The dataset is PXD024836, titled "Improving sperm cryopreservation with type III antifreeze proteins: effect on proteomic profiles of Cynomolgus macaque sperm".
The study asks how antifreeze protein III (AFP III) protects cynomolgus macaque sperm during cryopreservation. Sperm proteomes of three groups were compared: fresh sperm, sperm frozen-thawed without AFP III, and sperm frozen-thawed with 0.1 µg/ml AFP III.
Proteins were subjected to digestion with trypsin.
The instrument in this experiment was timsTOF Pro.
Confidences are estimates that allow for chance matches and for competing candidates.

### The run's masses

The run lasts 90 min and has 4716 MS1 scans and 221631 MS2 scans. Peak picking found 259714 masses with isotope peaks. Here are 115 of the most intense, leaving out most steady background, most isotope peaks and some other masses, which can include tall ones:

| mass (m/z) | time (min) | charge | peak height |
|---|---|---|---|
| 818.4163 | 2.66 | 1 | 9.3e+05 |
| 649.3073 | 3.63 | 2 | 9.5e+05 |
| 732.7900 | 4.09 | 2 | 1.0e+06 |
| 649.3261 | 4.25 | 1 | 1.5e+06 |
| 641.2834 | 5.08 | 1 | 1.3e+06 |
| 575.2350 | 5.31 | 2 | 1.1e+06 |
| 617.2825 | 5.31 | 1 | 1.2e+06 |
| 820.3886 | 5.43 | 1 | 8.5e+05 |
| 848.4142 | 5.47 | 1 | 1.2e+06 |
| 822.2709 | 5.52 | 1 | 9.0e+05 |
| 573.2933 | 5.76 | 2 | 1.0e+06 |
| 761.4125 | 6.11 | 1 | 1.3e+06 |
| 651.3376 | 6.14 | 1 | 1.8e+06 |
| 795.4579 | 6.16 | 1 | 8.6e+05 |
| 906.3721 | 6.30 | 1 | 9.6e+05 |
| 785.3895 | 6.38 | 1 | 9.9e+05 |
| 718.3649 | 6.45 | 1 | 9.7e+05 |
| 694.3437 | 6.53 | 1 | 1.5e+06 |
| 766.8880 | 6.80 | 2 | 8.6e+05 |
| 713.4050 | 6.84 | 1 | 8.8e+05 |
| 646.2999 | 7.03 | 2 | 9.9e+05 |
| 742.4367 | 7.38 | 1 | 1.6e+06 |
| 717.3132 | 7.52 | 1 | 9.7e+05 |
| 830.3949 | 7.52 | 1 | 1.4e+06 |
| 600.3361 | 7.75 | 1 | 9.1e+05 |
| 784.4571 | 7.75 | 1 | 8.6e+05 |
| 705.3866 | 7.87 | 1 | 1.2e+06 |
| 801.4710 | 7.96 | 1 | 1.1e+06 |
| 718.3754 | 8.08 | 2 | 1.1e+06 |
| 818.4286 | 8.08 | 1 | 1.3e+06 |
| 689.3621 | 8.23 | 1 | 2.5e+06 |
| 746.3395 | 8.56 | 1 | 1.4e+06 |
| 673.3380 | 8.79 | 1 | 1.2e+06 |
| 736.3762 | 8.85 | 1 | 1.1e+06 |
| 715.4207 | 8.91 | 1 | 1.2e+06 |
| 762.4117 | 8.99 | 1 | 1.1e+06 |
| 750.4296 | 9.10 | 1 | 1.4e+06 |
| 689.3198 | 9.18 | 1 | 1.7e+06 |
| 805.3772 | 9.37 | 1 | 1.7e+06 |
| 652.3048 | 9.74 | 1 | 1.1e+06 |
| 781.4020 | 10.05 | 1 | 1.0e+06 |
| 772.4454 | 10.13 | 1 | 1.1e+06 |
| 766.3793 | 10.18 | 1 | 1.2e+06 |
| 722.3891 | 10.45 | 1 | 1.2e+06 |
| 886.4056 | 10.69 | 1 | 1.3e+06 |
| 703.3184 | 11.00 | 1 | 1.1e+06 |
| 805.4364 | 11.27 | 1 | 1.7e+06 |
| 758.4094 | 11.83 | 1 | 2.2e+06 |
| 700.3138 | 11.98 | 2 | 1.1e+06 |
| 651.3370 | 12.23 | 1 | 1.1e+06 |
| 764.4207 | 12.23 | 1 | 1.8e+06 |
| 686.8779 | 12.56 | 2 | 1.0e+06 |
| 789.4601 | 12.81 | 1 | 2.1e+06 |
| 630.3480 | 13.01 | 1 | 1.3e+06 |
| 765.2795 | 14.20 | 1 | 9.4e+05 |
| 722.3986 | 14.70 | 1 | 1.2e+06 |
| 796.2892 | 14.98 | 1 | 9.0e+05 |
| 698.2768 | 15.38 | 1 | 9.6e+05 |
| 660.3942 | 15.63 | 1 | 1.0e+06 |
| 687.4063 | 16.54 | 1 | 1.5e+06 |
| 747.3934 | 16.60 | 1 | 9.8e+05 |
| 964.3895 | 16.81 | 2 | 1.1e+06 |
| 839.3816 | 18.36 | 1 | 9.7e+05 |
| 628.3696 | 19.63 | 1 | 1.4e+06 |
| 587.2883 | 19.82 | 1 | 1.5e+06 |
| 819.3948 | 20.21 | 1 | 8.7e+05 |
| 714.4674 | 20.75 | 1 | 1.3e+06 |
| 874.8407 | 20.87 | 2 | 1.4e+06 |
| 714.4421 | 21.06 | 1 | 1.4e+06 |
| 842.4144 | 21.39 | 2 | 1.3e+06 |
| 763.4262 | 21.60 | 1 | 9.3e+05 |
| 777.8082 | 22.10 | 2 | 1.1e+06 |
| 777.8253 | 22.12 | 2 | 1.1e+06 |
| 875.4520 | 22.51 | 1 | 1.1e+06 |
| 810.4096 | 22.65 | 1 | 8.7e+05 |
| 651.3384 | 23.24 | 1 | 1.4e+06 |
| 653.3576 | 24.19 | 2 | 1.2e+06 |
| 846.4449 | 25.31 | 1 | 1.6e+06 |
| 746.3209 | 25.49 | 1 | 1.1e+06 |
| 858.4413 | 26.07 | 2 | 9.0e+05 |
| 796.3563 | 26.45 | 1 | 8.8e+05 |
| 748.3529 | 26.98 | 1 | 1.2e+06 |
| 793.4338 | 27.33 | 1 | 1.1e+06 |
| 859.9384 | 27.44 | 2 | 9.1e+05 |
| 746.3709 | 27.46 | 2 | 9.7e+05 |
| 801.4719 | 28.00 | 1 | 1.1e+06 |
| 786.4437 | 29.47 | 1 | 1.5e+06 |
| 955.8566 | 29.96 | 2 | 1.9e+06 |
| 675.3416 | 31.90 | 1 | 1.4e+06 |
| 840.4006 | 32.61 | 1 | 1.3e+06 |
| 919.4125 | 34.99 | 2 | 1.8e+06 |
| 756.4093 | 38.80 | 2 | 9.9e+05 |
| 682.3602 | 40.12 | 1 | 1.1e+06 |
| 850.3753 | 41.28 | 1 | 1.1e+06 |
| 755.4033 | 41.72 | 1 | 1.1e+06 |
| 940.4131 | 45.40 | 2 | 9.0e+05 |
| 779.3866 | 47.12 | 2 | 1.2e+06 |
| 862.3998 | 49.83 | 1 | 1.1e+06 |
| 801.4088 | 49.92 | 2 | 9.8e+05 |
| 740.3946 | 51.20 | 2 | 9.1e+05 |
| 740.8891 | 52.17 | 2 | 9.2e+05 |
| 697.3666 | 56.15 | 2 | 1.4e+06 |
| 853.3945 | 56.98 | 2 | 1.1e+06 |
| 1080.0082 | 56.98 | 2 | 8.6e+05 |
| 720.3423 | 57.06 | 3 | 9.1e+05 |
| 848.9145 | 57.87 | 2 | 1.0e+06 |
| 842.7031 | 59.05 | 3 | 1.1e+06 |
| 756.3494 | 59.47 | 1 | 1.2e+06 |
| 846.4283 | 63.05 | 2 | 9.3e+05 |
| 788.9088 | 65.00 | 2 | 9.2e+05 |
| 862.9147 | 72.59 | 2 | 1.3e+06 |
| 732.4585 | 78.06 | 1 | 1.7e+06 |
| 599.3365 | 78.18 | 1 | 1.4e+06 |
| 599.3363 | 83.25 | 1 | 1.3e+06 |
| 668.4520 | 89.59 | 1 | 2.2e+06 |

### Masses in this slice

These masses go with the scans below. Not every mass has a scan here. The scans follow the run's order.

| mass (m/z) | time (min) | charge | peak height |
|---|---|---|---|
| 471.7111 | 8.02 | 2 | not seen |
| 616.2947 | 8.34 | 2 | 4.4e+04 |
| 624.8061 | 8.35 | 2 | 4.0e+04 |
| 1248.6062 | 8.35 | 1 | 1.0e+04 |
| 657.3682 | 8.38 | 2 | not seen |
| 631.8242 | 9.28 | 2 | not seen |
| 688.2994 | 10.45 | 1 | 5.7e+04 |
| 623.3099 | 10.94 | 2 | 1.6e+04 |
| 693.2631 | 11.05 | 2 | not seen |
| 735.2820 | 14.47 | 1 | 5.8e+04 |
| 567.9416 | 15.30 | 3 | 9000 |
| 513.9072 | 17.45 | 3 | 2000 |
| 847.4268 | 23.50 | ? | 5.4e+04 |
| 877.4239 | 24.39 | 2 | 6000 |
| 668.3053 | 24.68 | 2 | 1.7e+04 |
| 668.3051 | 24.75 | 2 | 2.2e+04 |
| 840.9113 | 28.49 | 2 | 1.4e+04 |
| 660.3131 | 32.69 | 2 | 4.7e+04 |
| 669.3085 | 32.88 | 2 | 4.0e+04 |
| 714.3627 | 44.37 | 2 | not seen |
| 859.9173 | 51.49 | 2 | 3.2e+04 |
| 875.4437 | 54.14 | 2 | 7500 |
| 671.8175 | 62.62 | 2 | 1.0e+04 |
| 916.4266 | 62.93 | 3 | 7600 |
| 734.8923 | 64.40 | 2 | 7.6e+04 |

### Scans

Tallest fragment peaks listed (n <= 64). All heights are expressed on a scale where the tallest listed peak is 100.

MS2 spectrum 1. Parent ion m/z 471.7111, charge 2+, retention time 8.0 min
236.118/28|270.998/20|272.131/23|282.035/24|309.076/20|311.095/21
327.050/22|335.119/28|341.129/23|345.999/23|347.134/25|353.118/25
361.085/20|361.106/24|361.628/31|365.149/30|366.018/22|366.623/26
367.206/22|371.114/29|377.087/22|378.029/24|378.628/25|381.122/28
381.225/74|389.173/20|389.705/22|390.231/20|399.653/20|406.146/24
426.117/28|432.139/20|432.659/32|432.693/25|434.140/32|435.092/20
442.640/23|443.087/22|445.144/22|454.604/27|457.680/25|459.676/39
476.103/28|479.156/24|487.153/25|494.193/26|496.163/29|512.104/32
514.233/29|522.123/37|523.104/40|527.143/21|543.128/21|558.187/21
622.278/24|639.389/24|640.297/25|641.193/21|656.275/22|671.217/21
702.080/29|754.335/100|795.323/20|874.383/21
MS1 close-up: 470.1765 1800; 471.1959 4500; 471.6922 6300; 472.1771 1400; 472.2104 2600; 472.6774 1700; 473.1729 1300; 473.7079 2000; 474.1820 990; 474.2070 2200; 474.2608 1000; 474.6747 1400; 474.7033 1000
Ion assignments:
ion	m/z
y(3) +PHK	381.23
y(6) +SGD	640.30
y(7) +N	754.34
Likeliest peptide: TSNSGDPHK
Certainty: low, 50%
Other possibilities: none close

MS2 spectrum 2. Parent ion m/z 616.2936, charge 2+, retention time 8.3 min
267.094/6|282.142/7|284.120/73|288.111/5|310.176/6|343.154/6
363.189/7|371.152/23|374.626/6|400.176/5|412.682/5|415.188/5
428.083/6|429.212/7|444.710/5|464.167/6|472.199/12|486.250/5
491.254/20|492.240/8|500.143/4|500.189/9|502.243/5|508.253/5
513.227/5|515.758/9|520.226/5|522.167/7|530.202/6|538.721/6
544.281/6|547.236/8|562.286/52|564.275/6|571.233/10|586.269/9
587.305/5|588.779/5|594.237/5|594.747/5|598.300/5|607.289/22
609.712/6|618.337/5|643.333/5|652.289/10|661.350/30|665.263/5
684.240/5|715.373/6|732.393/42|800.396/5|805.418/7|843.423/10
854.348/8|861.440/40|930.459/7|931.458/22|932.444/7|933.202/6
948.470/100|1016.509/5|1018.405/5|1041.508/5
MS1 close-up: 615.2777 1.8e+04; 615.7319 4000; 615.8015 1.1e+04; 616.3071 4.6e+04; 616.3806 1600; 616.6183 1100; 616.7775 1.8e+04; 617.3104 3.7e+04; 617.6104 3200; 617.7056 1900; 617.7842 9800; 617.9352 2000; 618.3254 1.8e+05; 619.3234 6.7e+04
Ion assignments:
ion	m/z
y(3) +STR	363.19
y(4) +Q	491.25
y(5) +A	562.29
y(6) +V	661.35
y(7) +A	732.39
y(8) +E	861.44
y(9) +S	948.47
b(3) +SN(-nh3)V	284.12
b(4) +S	371.15
b(5) +E	500.19
b(6) +A	571.23
y(5)-H2O	544.28
y(6)-H2O	643.33
y(7)-NH3	715.37
y(8)-H2O	843.42
y(9)-H2O	930.46
y(9)-NH3	931.46
y(10)-NH3²⁺	515.76
y(11)-NH3²⁺	564.28
b(3)-NH3	267.09
b(7)-H2O	652.29
a(5)	472.20
parent-H2O²⁺	607.29
Likeliest peptide: SN(-nh3)VSEAVAQSTR
Certainty: moderate, 70%
Other possibilities: none close

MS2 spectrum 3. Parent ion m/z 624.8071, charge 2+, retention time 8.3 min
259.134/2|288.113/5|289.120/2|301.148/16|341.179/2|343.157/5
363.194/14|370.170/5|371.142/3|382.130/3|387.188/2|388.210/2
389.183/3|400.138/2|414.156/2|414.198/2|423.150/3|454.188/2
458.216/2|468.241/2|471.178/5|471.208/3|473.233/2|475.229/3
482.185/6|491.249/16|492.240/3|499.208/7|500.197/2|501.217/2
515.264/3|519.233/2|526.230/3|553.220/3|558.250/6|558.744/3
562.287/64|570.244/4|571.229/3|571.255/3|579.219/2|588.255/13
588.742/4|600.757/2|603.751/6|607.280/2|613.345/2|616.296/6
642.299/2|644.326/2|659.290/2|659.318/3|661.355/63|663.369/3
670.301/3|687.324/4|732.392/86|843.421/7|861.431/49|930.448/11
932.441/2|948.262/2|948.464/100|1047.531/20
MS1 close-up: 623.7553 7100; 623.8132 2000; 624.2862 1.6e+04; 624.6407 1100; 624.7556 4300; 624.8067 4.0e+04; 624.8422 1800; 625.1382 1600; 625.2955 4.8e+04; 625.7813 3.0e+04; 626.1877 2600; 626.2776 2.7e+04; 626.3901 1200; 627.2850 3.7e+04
Ion assignments:
ion	m/z
y(3) +STR	363.19
y(4) +Q	491.25
y(5) +A	562.29
y(6) +V	661.36
y(7) +A	732.39
y(8) +E	861.43
y(9) +S	948.46
y(10) +V	1047.53
b(3) +SNV	301.15
b(6) +SEA	588.26
b(7) +V	687.32
y(2)-NH3	259.13
y(6)-NH3	644.33
y(8)-H2O	843.42
y(9)-H2O	930.45
y(10)-H2O²⁺	515.26
b(4)-H2O	370.17
b(5)-H2O	499.21
b(5)-NH3	500.20
b(6)-H2O	570.24
b(6)-NH3	571.23
b(7)-NH3	670.30
parent-NH3²⁺	616.30
internal SEA	288.11
Likeliest peptide: SNVSEAVAQSTR
Certainty: very high, 99%
Other possibilities: none close

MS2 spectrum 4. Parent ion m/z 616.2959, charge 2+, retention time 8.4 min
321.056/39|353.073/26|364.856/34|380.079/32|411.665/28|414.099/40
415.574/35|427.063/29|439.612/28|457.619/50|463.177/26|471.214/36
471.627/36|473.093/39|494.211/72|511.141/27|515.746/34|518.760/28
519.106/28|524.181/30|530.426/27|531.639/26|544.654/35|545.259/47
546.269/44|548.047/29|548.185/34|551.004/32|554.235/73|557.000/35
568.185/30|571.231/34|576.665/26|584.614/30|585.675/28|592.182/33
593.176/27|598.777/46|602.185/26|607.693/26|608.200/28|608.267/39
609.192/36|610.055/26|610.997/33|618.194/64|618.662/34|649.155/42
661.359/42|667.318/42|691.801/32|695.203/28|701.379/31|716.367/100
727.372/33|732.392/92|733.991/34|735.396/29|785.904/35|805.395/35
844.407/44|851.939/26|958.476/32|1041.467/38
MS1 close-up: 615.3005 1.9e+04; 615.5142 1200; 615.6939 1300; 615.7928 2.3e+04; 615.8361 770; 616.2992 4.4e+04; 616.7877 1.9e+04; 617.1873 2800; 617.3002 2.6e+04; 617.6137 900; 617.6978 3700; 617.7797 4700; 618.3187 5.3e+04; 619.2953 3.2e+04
Ion assignments: -
Likeliest peptide: none found

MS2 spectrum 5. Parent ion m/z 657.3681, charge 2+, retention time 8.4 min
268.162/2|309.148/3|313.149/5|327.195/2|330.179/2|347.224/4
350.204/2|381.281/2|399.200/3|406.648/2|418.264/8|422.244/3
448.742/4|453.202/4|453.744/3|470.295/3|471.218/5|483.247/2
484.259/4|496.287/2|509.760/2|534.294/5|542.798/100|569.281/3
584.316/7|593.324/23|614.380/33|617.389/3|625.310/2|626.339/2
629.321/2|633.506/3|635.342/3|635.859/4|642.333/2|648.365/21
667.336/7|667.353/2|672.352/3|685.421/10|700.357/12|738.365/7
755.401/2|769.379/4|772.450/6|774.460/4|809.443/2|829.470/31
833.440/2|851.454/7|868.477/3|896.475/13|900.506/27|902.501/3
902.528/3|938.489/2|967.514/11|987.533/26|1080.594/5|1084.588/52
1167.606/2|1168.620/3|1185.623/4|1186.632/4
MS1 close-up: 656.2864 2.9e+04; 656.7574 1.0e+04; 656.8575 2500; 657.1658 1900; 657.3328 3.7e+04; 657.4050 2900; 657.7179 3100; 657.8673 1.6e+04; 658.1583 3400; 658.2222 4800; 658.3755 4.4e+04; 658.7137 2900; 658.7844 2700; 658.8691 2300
Ion assignments:
ion	m/z
y(3) +LSK	347.22
y(4) +A	418.26
y(6) +PV	614.38
y(7) +A	685.42
y(8) +S	772.45
y(9) +G	829.47
y(10) +A	900.51
y(11) +S	987.53
y(12) +P	1084.59
y(12)²⁺	542.80
y(13) +T	1185.62
y(13)²⁺	593.32
b(3) +KTP	327.20
b(7)	629.32
b(8) +A	700.36
b(10) +PV	896.48
b(10)²⁺	448.74
b(11) +A	967.51
b(11)²⁺	484.26
b(12) +L	1080.59
b(13)²⁺ +S	584.32
y(13)-NH3	1168.62
a(10)	868.48
parent-H2O²⁺	648.37
internal APV	268.16
internal PSAG	313.15
internal PSAGSA	471.22
y(13) iso1	1186.63
Likeliest peptide: KTPSAGSAPVALSK
Certainty: very high, 99%
Other possibilities: none close

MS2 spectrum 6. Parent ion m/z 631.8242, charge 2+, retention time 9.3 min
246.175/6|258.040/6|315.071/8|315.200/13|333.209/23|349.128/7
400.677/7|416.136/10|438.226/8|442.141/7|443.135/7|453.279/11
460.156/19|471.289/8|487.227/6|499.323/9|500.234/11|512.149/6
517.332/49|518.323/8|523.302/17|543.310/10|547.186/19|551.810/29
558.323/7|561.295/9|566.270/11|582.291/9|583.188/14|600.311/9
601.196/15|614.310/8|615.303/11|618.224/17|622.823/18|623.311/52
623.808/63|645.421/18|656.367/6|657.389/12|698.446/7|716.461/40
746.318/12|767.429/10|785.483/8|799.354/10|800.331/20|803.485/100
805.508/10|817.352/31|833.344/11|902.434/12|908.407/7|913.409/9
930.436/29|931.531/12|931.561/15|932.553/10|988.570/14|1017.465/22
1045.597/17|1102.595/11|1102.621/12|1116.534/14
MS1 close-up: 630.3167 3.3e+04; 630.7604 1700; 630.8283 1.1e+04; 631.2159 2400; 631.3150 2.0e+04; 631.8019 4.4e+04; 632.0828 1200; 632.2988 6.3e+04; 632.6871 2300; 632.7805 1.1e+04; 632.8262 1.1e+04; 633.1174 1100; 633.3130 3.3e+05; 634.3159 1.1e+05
Ion assignments:
ion	m/z
y(2) +VK	246.18
y(3) +S	333.21
y(5) +AL	517.33
y(6) +K	645.42
y(7) +A	716.46
y(8) +S	803.49
y(9) +Q	931.56
y(10) +G	988.57
y(11) +G	1045.60
y(11)²⁺	523.30
y(12) +G	1102.62
y(12)²⁺	551.81
b(5)	460.16
b(6) +S	547.19
b(7) +A	618.22
b(8) +K	746.32
b(9) +A	817.35
b(10) +L	930.44
b(11) +S	1017.47
b(12) +V	1116.53
y(3)-H2O	315.20
y(5)-H2O	499.32
y(7)-H2O	698.45
y(8)-H2O	785.48
b(5)-H2O	442.14
b(5)-NH3	443.14
b(7)-NH3	601.20
b(9)-H2O	799.35
b(9)-NH3	800.33
b(10)-NH3	913.41
b(11)-H2O²⁺	500.23
parent-H2O²⁺	622.82
parent-NH3²⁺	623.31
parent-NH3²⁺ iso1	623.81
Likeliest peptide: C(cam)GGGQSAKALSVK
Certainty: very high, 99%
Other possibilities: none close

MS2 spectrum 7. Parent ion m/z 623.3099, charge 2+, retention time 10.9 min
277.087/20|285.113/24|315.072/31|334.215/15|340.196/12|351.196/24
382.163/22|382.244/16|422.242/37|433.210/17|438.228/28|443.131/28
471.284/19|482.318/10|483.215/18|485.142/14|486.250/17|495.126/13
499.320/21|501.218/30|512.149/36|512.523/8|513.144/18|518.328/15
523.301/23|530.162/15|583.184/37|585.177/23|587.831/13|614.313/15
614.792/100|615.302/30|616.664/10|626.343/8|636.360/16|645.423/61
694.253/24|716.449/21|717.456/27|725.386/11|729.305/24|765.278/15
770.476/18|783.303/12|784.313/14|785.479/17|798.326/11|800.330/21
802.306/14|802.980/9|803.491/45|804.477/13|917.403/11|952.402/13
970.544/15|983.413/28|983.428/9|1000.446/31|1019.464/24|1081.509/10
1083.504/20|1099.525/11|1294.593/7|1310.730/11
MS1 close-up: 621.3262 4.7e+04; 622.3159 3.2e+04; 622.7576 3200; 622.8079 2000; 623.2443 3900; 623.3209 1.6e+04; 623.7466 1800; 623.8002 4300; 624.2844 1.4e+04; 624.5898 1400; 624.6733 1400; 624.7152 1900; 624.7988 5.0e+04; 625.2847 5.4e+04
Against scan 6, this peptide measures about 17.03 Da lighter. The peaks in common include scan 6's y(6), y(7), y(8) and y(11)²⁺. Moved by the same mass: scan 6's b(5) to 443.13, b(6) to 530.16, b(9) to 800.33, b(11) to 1000.45, b(12) to 1099.53.
Ion assignments:
ion	m/z
y(6)	645.42
y(7) +A	716.45
y(8) +S	803.49
y(11)²⁺ +GGQ	523.30
b(4)	315.07
b(5) +Q	443.13
b(6) +S	530.16
b(9) +AKA	800.33
b(11) +LS	1000.45
b(12) +V	1099.53
y(5)-H2O	499.32
y(8)-H2O	785.48
y(10)-H2O	970.54
b(6)-H2O	512.15
b(6)-NH3	513.14
b(7)-H2O	583.18
b(9)-NH3	783.30
b(11)-NH3	983.43
b(12)-H2O	1081.51
parent-H2O²⁺	614.31
parent-NH3²⁺	614.79
Likeliest peptide: C(pyrocam)GGGQSAKALSVK
Certainty: moderate, 70%
Other possibilities: none close

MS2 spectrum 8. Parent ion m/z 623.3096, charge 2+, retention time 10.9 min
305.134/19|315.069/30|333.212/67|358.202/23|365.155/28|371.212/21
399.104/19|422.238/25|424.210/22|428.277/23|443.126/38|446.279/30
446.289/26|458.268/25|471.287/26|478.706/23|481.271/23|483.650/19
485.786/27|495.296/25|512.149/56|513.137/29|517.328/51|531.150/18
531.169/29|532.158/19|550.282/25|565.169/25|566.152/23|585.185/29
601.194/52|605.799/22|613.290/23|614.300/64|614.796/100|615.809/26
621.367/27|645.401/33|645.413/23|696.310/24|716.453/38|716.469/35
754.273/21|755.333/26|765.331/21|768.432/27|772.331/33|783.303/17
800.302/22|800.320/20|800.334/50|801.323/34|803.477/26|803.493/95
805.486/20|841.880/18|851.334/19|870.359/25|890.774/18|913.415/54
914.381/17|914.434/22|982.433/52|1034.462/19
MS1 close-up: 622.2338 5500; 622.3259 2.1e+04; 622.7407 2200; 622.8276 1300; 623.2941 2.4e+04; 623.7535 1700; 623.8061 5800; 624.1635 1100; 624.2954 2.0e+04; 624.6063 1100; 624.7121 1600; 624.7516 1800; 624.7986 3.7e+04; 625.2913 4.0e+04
Compared with scan 6, the neutral mass is about 17.03 Da lighter. The peaks in common include scan 6's y(3), y(5), y(6), y(7) and y(8). Moved by the same mass: scan 6's b(5) to 443.13, b(7) to 601.19, b(9) to 800.33, b(10) to 913.42.
Ion assignments:
ion	m/z
y(3) +SVK	333.21
y(4) +L	446.29
y(5) +A	517.33
y(6) +K	645.41
y(7) +A	716.47
y(8) +S	803.49
b(5)	443.13
b(7) +SA	601.19
b(8)²⁺ +K	365.16
b(9) +A	800.33
b(10) +L	913.42
y(4)-H2O	428.28
b(6)-H2O	512.15
b(6)-NH3	513.14
b(9)-NH3	783.30
b(11)-H2O	982.43
a(9)	772.33
parent-H2O²⁺	614.30
parent-NH3²⁺	614.80
Likeliest peptide: C(cam)GGGQ(-nh3)SAKALSVK
Certainty: low, 60%
Other possibilities: none close

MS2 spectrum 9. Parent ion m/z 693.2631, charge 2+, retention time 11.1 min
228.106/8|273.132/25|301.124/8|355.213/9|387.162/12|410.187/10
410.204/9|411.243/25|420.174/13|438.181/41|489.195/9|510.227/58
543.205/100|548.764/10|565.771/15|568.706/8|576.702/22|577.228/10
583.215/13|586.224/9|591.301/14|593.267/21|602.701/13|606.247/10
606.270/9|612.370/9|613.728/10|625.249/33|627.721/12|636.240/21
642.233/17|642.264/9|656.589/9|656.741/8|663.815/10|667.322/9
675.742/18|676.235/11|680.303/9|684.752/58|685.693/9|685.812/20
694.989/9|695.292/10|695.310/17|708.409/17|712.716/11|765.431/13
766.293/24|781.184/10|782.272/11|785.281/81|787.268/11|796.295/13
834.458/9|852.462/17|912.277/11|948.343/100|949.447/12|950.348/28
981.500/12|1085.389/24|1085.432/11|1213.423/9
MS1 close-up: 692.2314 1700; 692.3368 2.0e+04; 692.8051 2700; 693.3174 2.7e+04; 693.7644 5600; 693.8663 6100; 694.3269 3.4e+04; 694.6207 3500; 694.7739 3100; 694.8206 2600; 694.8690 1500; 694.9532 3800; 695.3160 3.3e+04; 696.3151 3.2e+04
Ion assignments:
ion	m/z
y(4)	510.23
y(5) +D	625.25
y(6) +C(cam)	785.28
y(7) +Y	948.34
y(8) +H	1085.43
y(8)²⁺	543.21
y(9)²⁺ +W	636.24
b(2) +NW	301.12
b(3) +H	438.18
y(9)-NH3²⁺	627.72
b(3)-H2O	420.17
a(2)	273.13
a(3)	410.19
parent-NH3²⁺	684.75
Likeliest peptide: NWHYC(cam)DGYDR
Certainty: very high, 99%
Other possibilities: none close

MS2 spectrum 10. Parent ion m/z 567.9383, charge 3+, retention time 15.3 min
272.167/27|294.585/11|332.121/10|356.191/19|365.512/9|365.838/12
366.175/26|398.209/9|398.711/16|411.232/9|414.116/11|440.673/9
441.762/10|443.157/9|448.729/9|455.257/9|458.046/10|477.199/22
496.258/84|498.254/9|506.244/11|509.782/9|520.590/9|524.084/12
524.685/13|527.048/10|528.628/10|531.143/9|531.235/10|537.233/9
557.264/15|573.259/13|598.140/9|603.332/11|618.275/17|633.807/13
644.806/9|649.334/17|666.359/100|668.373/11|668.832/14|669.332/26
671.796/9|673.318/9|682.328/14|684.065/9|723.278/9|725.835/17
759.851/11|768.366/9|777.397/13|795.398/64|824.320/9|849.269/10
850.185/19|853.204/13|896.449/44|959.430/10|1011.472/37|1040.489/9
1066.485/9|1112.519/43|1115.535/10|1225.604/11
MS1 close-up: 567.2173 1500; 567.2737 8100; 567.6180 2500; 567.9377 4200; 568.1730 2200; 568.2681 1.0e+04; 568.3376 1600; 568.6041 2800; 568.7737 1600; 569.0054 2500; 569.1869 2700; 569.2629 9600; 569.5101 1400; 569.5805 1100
Ion assignments:
ion	m/z
y(2) +PR	272.17
y(4) +SH	496.26
y(6) +GI	666.36
y(7) +E	795.40
y(7)²⁺	398.21
y(8) +T	896.45
y(8)²⁺	448.73
y(9) +D	1011.47
y(9)²⁺	506.24
y(10) +T	1112.52
y(11) +I	1225.60
b(4)	477.20
y(6)-NH3	649.33
y(7)-H2O	777.40
y(12)-NH3²⁺	668.83
y(13)-NH3²⁺	725.84
b(3)-NH3	332.12
b(5)-NH3	573.26
b(6)-H2O	673.32
internal NQI	356.19
Likeliest peptide: AYNQITDTEGISHPR
Certainty: very high, 99%
Other possibilities: none close

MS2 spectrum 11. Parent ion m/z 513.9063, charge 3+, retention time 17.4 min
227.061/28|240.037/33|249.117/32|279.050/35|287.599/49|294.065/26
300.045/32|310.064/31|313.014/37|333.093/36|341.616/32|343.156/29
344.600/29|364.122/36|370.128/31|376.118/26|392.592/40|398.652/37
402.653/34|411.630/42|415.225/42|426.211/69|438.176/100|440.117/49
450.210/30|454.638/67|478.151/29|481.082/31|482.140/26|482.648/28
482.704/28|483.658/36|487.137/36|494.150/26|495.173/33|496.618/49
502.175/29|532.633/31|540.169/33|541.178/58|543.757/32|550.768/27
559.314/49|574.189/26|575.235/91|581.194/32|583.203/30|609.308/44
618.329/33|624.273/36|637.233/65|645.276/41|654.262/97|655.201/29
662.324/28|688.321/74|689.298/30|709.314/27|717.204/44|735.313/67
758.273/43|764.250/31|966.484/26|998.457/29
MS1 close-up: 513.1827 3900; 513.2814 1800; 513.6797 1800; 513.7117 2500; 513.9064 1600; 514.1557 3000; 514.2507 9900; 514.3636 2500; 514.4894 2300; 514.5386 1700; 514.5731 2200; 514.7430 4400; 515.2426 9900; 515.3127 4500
Ion assignments:
ion	m/z
y(3) +MC(cam)K	438.18
y(4) +H	575.24
y(5) +L	688.32
b(4)	541.18
b(5) +L	654.26
b(2)-NH3	227.06
b(3)-NH3	364.12
b(5)-NH3	637.23
b(6)-H2O	735.31
Likeliest peptide: ENHC(cam)LVVLHMC(cam)K
Certainty: high, 90%
Other possibilities: none close

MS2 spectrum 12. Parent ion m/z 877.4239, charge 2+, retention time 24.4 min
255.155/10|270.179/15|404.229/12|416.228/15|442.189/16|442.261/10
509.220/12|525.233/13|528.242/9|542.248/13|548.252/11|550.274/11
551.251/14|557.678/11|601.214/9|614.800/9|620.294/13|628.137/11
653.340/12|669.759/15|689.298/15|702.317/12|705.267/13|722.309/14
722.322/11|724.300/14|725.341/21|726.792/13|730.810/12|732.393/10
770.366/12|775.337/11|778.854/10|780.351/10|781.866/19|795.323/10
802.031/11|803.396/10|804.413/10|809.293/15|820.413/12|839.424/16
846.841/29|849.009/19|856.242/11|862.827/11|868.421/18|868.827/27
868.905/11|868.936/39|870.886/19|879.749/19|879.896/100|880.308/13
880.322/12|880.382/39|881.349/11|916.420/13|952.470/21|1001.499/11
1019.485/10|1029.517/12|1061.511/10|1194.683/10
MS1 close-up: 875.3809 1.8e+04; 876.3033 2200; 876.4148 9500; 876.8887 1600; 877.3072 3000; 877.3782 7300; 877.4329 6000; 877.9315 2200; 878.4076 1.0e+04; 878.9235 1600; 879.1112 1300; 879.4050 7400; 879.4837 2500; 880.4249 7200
Ion assignments:
ion	m/z
y(6)	725.34
y(8) +NL	952.47
b(6)	689.30
b(8) +LN	916.42
b(9) +L	1029.52
y(5)-H2O	620.29
y(7)-H2O	820.41
b(5)-H2O	542.25
b(10)-NH3²⁺	550.27
parent-H2O²⁺	868.42
parent-NH3²⁺	868.91
Likeliest peptide: SKDTQELNLSETFNK
Certainty: high, 90%
Other possibilities: none close

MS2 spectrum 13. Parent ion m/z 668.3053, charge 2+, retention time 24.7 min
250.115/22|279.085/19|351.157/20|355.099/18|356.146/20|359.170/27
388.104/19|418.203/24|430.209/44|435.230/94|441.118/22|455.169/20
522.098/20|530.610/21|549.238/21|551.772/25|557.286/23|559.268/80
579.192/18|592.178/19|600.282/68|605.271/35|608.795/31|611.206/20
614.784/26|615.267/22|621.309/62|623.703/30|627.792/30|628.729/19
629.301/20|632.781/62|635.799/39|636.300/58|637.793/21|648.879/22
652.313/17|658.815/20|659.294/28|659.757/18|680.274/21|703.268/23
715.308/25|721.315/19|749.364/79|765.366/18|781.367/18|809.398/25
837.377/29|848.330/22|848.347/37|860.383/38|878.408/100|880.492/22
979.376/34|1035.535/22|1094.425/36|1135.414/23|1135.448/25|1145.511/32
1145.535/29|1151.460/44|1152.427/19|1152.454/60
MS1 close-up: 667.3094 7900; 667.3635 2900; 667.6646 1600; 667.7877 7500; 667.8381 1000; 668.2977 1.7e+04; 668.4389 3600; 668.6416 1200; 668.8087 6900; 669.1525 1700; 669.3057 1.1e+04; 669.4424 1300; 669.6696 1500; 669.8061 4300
Ion assignments:
ion	m/z
y(3) +PYR	435.23
y(4) +W	621.31
y(5) +Q	749.36
y(6) +E	878.41
y(9)²⁺ +T(-h2o)GV	559.27
y(10)²⁺ +M(ox)	632.78
b(7)	715.31
y(3)-NH3	418.20
b(8)-CH4SO	837.38
parent-H2O²⁺	659.29
Likeliest peptide: AM(ox)T(-h2o)GVEQWPYR
Certainty: moderate, 80%
Other possibilities: AM(ox)TGVE(-h2o)QWPYR - very low, 5%

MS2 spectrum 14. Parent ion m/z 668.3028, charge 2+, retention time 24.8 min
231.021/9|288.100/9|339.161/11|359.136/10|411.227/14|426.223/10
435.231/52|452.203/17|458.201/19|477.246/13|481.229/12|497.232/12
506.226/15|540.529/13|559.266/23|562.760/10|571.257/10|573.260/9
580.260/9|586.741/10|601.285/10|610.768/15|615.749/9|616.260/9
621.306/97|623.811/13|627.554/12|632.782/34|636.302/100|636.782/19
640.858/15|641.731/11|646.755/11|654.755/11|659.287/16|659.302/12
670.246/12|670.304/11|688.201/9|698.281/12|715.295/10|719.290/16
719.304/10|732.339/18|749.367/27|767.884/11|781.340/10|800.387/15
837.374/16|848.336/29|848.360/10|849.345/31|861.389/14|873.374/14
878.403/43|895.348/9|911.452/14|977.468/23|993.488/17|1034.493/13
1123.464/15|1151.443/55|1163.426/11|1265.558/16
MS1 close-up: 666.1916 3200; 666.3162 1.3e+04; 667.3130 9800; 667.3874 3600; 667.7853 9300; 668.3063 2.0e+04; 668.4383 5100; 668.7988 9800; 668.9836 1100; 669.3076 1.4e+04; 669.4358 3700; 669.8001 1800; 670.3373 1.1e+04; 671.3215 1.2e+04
Ion assignments:
ion	m/z
y(3) +PYR	435.23
y(4) +W	621.31
y(5) +Q	749.37
y(6) +E	878.40
y(7) +V	977.47
y(8) +G	1034.49
y(9)²⁺ +T(-h2o)	559.27
y(10)²⁺ +M(ox)	632.78
b(4)	359.14
b(5) +V	458.20
b(7) +EQ	715.30
y(5)-NH3	732.34
y(6)-NH3	861.39
b(7)-NH3	698.28
b(8)-CH4SO	837.37
parent-CH4SO²⁺	636.30
parent-H2O²⁺	659.30
internal M(ox)T(-h2o)G	288.10
Likeliest peptide: AM(ox)T(-h2o)GVEQWPYR
Certainty: high, 90%
Other possibilities: none close

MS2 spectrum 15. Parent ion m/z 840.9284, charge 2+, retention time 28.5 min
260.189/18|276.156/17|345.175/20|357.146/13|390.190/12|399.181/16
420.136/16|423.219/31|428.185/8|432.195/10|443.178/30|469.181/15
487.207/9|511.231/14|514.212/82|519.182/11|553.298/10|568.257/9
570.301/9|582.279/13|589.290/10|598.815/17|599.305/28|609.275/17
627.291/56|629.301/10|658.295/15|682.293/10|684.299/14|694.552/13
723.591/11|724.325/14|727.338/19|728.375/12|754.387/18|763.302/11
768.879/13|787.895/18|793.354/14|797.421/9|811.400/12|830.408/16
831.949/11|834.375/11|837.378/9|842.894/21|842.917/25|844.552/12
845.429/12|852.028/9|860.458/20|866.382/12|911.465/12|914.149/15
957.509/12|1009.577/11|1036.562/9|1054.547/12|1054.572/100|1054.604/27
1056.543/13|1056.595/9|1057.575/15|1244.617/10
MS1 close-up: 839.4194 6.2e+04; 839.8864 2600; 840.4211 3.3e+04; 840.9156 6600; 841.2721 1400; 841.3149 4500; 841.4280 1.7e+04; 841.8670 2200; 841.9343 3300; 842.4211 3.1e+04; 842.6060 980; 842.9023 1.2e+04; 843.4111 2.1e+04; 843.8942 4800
Ion assignments:
ion	m/z
y(7)	860.46
y(8) +P	957.51
y(9) +P	1054.57
y(14)²⁺	797.42
b(4)	443.18
b(5) +A	514.21
b(6) +I	627.29
y(9)-H2O	1036.56
b(6)-H2O	609.28
parent-H2O²⁺	831.95
Likeliest peptide: SPEEAIPPKEDDILK
Certainty: high, 90%
Other possibilities: none close

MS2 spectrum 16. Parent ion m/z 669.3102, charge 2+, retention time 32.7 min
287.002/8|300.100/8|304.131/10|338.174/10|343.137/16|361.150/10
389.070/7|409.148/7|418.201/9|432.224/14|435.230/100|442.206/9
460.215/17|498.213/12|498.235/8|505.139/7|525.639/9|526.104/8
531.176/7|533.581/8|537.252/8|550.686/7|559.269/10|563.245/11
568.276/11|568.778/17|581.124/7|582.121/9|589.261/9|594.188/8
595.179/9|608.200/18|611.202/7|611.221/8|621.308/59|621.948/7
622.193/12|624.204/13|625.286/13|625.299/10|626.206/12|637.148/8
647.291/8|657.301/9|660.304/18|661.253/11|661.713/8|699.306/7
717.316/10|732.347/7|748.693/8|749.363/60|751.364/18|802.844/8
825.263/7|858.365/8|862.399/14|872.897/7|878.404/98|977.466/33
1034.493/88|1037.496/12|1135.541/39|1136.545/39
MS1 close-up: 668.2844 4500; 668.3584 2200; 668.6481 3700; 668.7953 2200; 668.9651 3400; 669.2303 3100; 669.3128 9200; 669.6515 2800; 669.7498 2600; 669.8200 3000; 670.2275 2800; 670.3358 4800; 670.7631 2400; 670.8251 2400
Against scan 14, this peptide measures about 2.01 Da heavier. Shared peaks include that scan's y(3), y(4), y(5), y(6), y(7) and y(8). Shifted by that mass: that scan's b(4) to 361.15, b(5) to 460.22, b(7) to 717.32.
Ion assignments:
ion	m/z
y(2) +YR	338.17
y(3) +P	435.23
y(4) +W	621.31
y(5) +Q	749.36
y(6) +E	878.40
y(7) +V	977.47
y(8) +G	1034.49
y(9) +T	1135.54
y(9)²⁺	568.28
b(3) +AMT	304.13
b(4) +G	361.15
b(5) +V	460.22
b(6) +E	589.26
b(7) +Q	717.32
y(3)-NH3	418.20
y(5)-NH3	732.35
y(9)-H2O²⁺	559.27
y(10)-NH3²⁺	625.29
b(4)-H2O	343.14
b(5)-H2O	442.21
b(7)-H2O	699.31
a(5)	432.22
parent-H2O²⁺	660.30
y(9) iso1	1136.55
Likeliest peptide: AMTGVEQWPYR
Certainty: very high, 99%
Other possibilities: none close

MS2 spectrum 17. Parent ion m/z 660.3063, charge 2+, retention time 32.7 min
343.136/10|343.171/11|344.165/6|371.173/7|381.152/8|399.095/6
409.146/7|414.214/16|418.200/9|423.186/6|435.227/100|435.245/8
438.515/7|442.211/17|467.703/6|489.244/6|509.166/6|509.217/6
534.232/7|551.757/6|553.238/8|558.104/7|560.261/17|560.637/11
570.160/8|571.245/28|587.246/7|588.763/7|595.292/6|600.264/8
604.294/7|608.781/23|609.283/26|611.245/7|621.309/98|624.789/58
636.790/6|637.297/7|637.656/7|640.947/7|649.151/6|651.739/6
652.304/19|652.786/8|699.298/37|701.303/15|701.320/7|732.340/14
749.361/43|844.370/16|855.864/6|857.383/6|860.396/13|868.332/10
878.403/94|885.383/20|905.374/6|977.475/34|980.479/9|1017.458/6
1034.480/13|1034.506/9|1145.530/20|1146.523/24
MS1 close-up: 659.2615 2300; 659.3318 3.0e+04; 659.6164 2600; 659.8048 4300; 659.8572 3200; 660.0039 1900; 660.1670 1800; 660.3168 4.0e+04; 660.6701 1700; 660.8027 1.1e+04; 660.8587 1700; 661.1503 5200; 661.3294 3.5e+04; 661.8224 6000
Compared with scan 14, this peptide measures about 15.99 Da lighter. Recurring here: that scan's y(3), y(4), y(5), y(6), y(7) and y(8). Shifted by that mass, divided by the ion's charge: scan 14's b(4) to 343.14, b(5) to 442.21, b(7) to 699.30, y(10)²⁺ to 624.79.
Ion assignments:
ion	m/z
y(3) +PYR	435.23
y(4) +W	621.31
y(5) +Q	749.36
y(6) +E	878.40
y(7) +V	977.48
y(7)²⁺	489.24
y(8) +G	1034.51
y(10)²⁺ +MT(-h2o)	624.79
b(4)	343.14
b(5) +V	442.21
b(6) +E	571.25
b(7) +Q	699.30
b(8) +W	885.38
b(10) +PY	1145.53
y(3)-NH3	418.20
y(4)-NH3	604.29
y(5)-NH3	732.34
y(6)-H2O	860.40
y(8)-NH3	1017.46
b(6)-H2O	553.24
a(5)	414.21
a(8)	857.38
internal MT(-h2o)GV	371.17
Likeliest peptide: AMT(-h2o)GVEQWPYR
Certainty: high, 85%
Other possibilities: none close

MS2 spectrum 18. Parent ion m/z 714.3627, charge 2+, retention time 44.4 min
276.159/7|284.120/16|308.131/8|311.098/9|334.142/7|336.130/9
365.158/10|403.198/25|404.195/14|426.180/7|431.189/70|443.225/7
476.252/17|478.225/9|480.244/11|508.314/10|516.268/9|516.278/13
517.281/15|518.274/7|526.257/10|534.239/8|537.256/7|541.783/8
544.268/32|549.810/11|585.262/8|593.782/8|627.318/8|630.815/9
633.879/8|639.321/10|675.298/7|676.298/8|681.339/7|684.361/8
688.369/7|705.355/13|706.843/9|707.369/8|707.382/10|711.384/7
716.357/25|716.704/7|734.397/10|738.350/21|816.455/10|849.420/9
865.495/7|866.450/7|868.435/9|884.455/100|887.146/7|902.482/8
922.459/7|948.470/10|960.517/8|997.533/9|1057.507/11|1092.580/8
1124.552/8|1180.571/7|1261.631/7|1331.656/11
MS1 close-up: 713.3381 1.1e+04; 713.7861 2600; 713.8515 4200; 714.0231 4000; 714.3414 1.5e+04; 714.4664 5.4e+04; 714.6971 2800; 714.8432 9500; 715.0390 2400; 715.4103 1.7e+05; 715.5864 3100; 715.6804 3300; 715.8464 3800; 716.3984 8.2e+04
Ion assignments:
ion	m/z
y(4)	480.24
y(6) +HV	716.36
y(8) +PA	884.46
y(9) +I	997.53
b(3) +PAD	284.12
b(4) +F	431.19
b(5) +I	544.27
b(8) +PAH	849.42
b(9) +V	948.47
y(8)-H2O	866.45
b(5)-H2O	526.26
a(5)	516.28
parent-H2O²⁺	705.36
Likeliest peptide: PADFIPAHVAFDK
Certainty: high, 85%
Other possibilities: none close

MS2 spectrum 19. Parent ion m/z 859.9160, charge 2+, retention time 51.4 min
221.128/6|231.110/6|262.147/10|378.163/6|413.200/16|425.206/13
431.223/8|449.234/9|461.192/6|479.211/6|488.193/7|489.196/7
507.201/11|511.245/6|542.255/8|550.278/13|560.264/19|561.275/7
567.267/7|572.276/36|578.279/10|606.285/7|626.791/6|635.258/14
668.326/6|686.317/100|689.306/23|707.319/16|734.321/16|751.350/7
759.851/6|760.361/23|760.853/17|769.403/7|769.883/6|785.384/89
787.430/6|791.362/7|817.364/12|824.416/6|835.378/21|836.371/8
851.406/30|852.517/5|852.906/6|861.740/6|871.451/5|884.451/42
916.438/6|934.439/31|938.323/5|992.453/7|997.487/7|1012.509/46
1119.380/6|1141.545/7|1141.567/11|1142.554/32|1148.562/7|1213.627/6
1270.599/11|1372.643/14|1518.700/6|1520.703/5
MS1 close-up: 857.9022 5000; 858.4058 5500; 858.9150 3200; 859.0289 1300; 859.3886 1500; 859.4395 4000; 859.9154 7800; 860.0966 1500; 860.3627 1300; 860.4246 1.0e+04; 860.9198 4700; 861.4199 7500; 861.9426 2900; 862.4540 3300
Ion assignments:
ion	m/z
y(2) +SR	262.15
y(3) +Y	425.21
y(4) +F	572.28
y(5) +N	686.32
y(6) +V	785.38
y(7) +V	884.45
y(8) +Q	1012.51
y(9) +E	1141.57
y(10) +E	1270.60
y(12) +FT	1518.70
y(12)²⁺	759.85
b(4)	449.23
b(5) +E	578.28
b(6) +E	707.32
b(7) +Q	835.38
b(8) +V	934.44
y(10)-H2O²⁺	626.79
y(12)-NH3²⁺	751.35
b(4)-H2O	431.22
b(5)-H2O	560.26
b(6)-H2O	689.31
b(7)-H2O	817.36
b(8)-H2O	916.44
a(5)	550.28
parent-NH3²⁺	851.41
internal FTE	378.16
internal TEEQ	488.19
internal FTEE	507.20
Likeliest peptide: TVFTEEQVVNFYSR
Certainty: very high, 99%
Other possibilities: none close

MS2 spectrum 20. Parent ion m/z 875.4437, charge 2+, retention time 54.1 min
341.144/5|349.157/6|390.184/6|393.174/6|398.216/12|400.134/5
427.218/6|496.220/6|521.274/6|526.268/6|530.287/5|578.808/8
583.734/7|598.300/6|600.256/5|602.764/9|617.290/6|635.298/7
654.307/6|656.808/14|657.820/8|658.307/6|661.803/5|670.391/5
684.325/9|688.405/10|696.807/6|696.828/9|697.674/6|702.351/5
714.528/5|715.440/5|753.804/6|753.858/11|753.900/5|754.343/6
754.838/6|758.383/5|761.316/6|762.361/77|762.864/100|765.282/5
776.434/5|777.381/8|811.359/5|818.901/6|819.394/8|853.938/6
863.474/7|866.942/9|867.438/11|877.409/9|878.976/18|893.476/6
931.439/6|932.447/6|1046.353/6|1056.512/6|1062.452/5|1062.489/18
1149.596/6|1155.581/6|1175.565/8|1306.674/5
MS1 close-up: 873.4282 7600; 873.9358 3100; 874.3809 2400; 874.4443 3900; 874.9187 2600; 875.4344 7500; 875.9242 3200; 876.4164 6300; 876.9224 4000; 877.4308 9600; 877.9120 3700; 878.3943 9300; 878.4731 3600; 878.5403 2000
Ion assignments:
ion	m/z
y(7)	931.44
y(8) +M	1062.49
y(9) +L	1175.57
y(10)²⁺ +H	656.81
y(12)²⁺ +PN	762.36
y(13)²⁺ +L	818.90
b(6)	688.41
y(5)-NH3	684.33
b(6)-H2O	670.39
internal PNH	349.16
y(12)²⁺ iso1	762.86
y(7) iso1	932.45
Likeliest peptide: LLPNHLMETLYSYR
Certainty: high, 90%
Other possibilities: none close

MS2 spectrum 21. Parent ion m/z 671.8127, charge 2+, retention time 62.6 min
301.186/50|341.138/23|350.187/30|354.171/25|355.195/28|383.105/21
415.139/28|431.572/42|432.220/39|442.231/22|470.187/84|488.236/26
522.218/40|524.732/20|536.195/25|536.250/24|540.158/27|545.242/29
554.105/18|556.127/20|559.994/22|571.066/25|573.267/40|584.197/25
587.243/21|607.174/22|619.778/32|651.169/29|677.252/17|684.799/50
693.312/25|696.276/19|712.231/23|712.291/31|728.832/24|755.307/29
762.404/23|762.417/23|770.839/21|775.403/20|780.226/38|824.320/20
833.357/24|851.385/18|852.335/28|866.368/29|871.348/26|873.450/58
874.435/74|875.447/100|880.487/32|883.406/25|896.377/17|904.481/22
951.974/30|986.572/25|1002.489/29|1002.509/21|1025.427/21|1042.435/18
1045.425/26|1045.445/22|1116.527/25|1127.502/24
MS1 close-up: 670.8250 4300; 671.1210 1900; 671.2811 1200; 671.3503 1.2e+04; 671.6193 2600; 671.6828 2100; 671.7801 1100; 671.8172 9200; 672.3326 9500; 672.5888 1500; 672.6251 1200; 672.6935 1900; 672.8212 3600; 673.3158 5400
Ion assignments:
ion	m/z
y(3) +PGK	301.19
y(4) +M	432.22
y(9)	873.45
y(10) +E	1002.49
y(11) +N	1116.53
b(4)	470.19
b(10)	1042.44
b(10)-NH3	1025.43
Likeliest peptide: PENEPGSSIMPGK
Certainty: moderate, 80%
Other possibilities: none close

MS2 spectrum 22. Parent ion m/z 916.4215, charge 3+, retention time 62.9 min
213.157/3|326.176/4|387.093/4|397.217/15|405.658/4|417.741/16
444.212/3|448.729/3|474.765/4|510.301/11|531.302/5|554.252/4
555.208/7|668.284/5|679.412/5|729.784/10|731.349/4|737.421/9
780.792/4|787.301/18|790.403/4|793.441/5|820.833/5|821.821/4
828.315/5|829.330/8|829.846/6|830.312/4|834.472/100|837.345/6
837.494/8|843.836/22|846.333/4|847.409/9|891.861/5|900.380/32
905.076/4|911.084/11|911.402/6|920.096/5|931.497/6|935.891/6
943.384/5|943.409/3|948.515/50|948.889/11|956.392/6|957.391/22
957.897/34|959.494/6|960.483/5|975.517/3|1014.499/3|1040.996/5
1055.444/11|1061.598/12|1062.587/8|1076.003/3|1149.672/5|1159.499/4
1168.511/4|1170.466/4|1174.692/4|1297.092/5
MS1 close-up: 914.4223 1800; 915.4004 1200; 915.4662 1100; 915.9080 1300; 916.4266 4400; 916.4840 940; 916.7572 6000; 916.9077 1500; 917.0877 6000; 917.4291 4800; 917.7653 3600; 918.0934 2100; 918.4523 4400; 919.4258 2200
Ion assignments:
ion	m/z
y(3) +GIH	326.18
y(4) +A	397.22
y(5) +L	510.30
y(7) +NL	737.42
y(8) +P	834.47
y(8)²⁺	417.74
y(9) +N	948.52
y(9)²⁺	474.77
y(10) +L	1061.60
y(10)²⁺	531.30
y(11) +L	1174.69
y(17)²⁺	960.48
b(5)	555.21
b(6) +L	668.28
b(7) +C(cam)	828.32
b(8) +Q	956.39
b(9) +V	1055.44
b(10) +D	1170.47
b(12)²⁺ +C(cam)Q	729.78
b(13)²⁺ +D	787.30
b(14)²⁺ +L	843.84
b(15)²⁺ +L	900.38
b(16)²⁺ +N	957.39
y(9)-NH3	931.50
b(7)-H2O²⁺	405.66
b(15)-NH3²⁺	891.86
b(16)-NH3²⁺	948.89
b(16)²⁺ iso1	957.90
Likeliest peptide: SHSENLC(cam)QVDC(cam)QDLLNPNLLAGIH
Certainty: very high, 99%
Other possibilities: none close

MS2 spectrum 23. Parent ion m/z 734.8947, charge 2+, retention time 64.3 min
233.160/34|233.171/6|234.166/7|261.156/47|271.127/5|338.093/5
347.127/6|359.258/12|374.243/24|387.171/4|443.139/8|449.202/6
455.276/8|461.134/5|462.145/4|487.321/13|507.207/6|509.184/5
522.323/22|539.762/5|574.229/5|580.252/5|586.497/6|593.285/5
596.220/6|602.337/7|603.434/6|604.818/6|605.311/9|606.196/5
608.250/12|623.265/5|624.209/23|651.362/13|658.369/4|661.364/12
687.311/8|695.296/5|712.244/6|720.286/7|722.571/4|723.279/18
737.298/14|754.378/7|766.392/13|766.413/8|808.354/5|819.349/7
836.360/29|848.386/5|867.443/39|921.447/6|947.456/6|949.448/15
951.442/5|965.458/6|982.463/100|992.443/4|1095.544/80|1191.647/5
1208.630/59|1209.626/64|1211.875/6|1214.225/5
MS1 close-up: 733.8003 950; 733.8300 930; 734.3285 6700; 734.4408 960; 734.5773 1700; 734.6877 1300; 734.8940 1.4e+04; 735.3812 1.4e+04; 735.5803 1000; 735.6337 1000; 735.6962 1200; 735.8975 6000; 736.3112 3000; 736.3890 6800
Ion assignments:
ion	m/z
y(3) +VLK	359.26
y(4) +Y	522.32
y(5) +E	651.36
y(6) +D	766.39
y(7) +T	867.44
y(8) +D	982.46
y(9) +L	1095.54
y(10) +I	1208.63
y(10)²⁺	604.82
y(11)²⁺ +I	661.36
b(2) +FI	261.16
b(3) +I	374.24
b(4) +L	487.32
b(5) +D	602.34
b(8) +TDE	947.46
y(9)-NH3²⁺	539.76
a(2)	233.16
internal DEYV	507.21
internal TDEY	509.18
y(10) iso1	1209.63
Likeliest peptide: FIILDTDEYVLK
Certainty: very high, 99%
Other possibilities: none close

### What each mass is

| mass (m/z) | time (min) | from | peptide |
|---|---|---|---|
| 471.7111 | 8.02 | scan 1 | TSNSGDPHK (uncertain) |
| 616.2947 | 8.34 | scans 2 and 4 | SN(-nh3)VSEAVAQSTR (uncertain) |
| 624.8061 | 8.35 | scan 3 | SNVSEAVAQSTR |
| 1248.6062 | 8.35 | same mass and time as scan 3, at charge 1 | SNVSEAVAQSTR |
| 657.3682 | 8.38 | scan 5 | KTPSAGSAPVALSK |
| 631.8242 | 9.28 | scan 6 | C(cam)GGGQSAKALSVK |
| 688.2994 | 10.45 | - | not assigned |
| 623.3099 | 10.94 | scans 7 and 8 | C(pyrocam)GGGQSAKALSVK (uncertain) |
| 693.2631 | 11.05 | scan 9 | NWHYC(cam)DGYDR |
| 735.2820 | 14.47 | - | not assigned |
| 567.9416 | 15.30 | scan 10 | AYNQITDTEGISHPR |
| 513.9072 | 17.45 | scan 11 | ENHC(cam)LVVLHMC(cam)K |
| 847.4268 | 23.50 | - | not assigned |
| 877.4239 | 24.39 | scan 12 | SKDTQELNLSETFNK |
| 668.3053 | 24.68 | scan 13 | AM(ox)T(-h2o)GVEQWPYR (site uncertain) |
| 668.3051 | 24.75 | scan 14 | AM(ox)T(-h2o)GVEQWPYR |
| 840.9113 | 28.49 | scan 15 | SPEEAIPPKEDDILK |
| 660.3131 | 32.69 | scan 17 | AMT(-h2o)GVEQWPYR |
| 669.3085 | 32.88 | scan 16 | AMTGVEQWPYR |
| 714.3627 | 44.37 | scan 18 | PADFIPAHVAFDK |
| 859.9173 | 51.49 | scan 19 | TVFTEEQVVNFYSR |
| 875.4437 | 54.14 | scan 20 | LLPNHLMETLYSYR |
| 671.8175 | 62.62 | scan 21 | PENEPGSSIMPGK (uncertain) |
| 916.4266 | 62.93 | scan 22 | SHSENLC(cam)QVDC(cam)QDLLNPNLLAGIH |
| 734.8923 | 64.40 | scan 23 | FIILDTDEYVLK |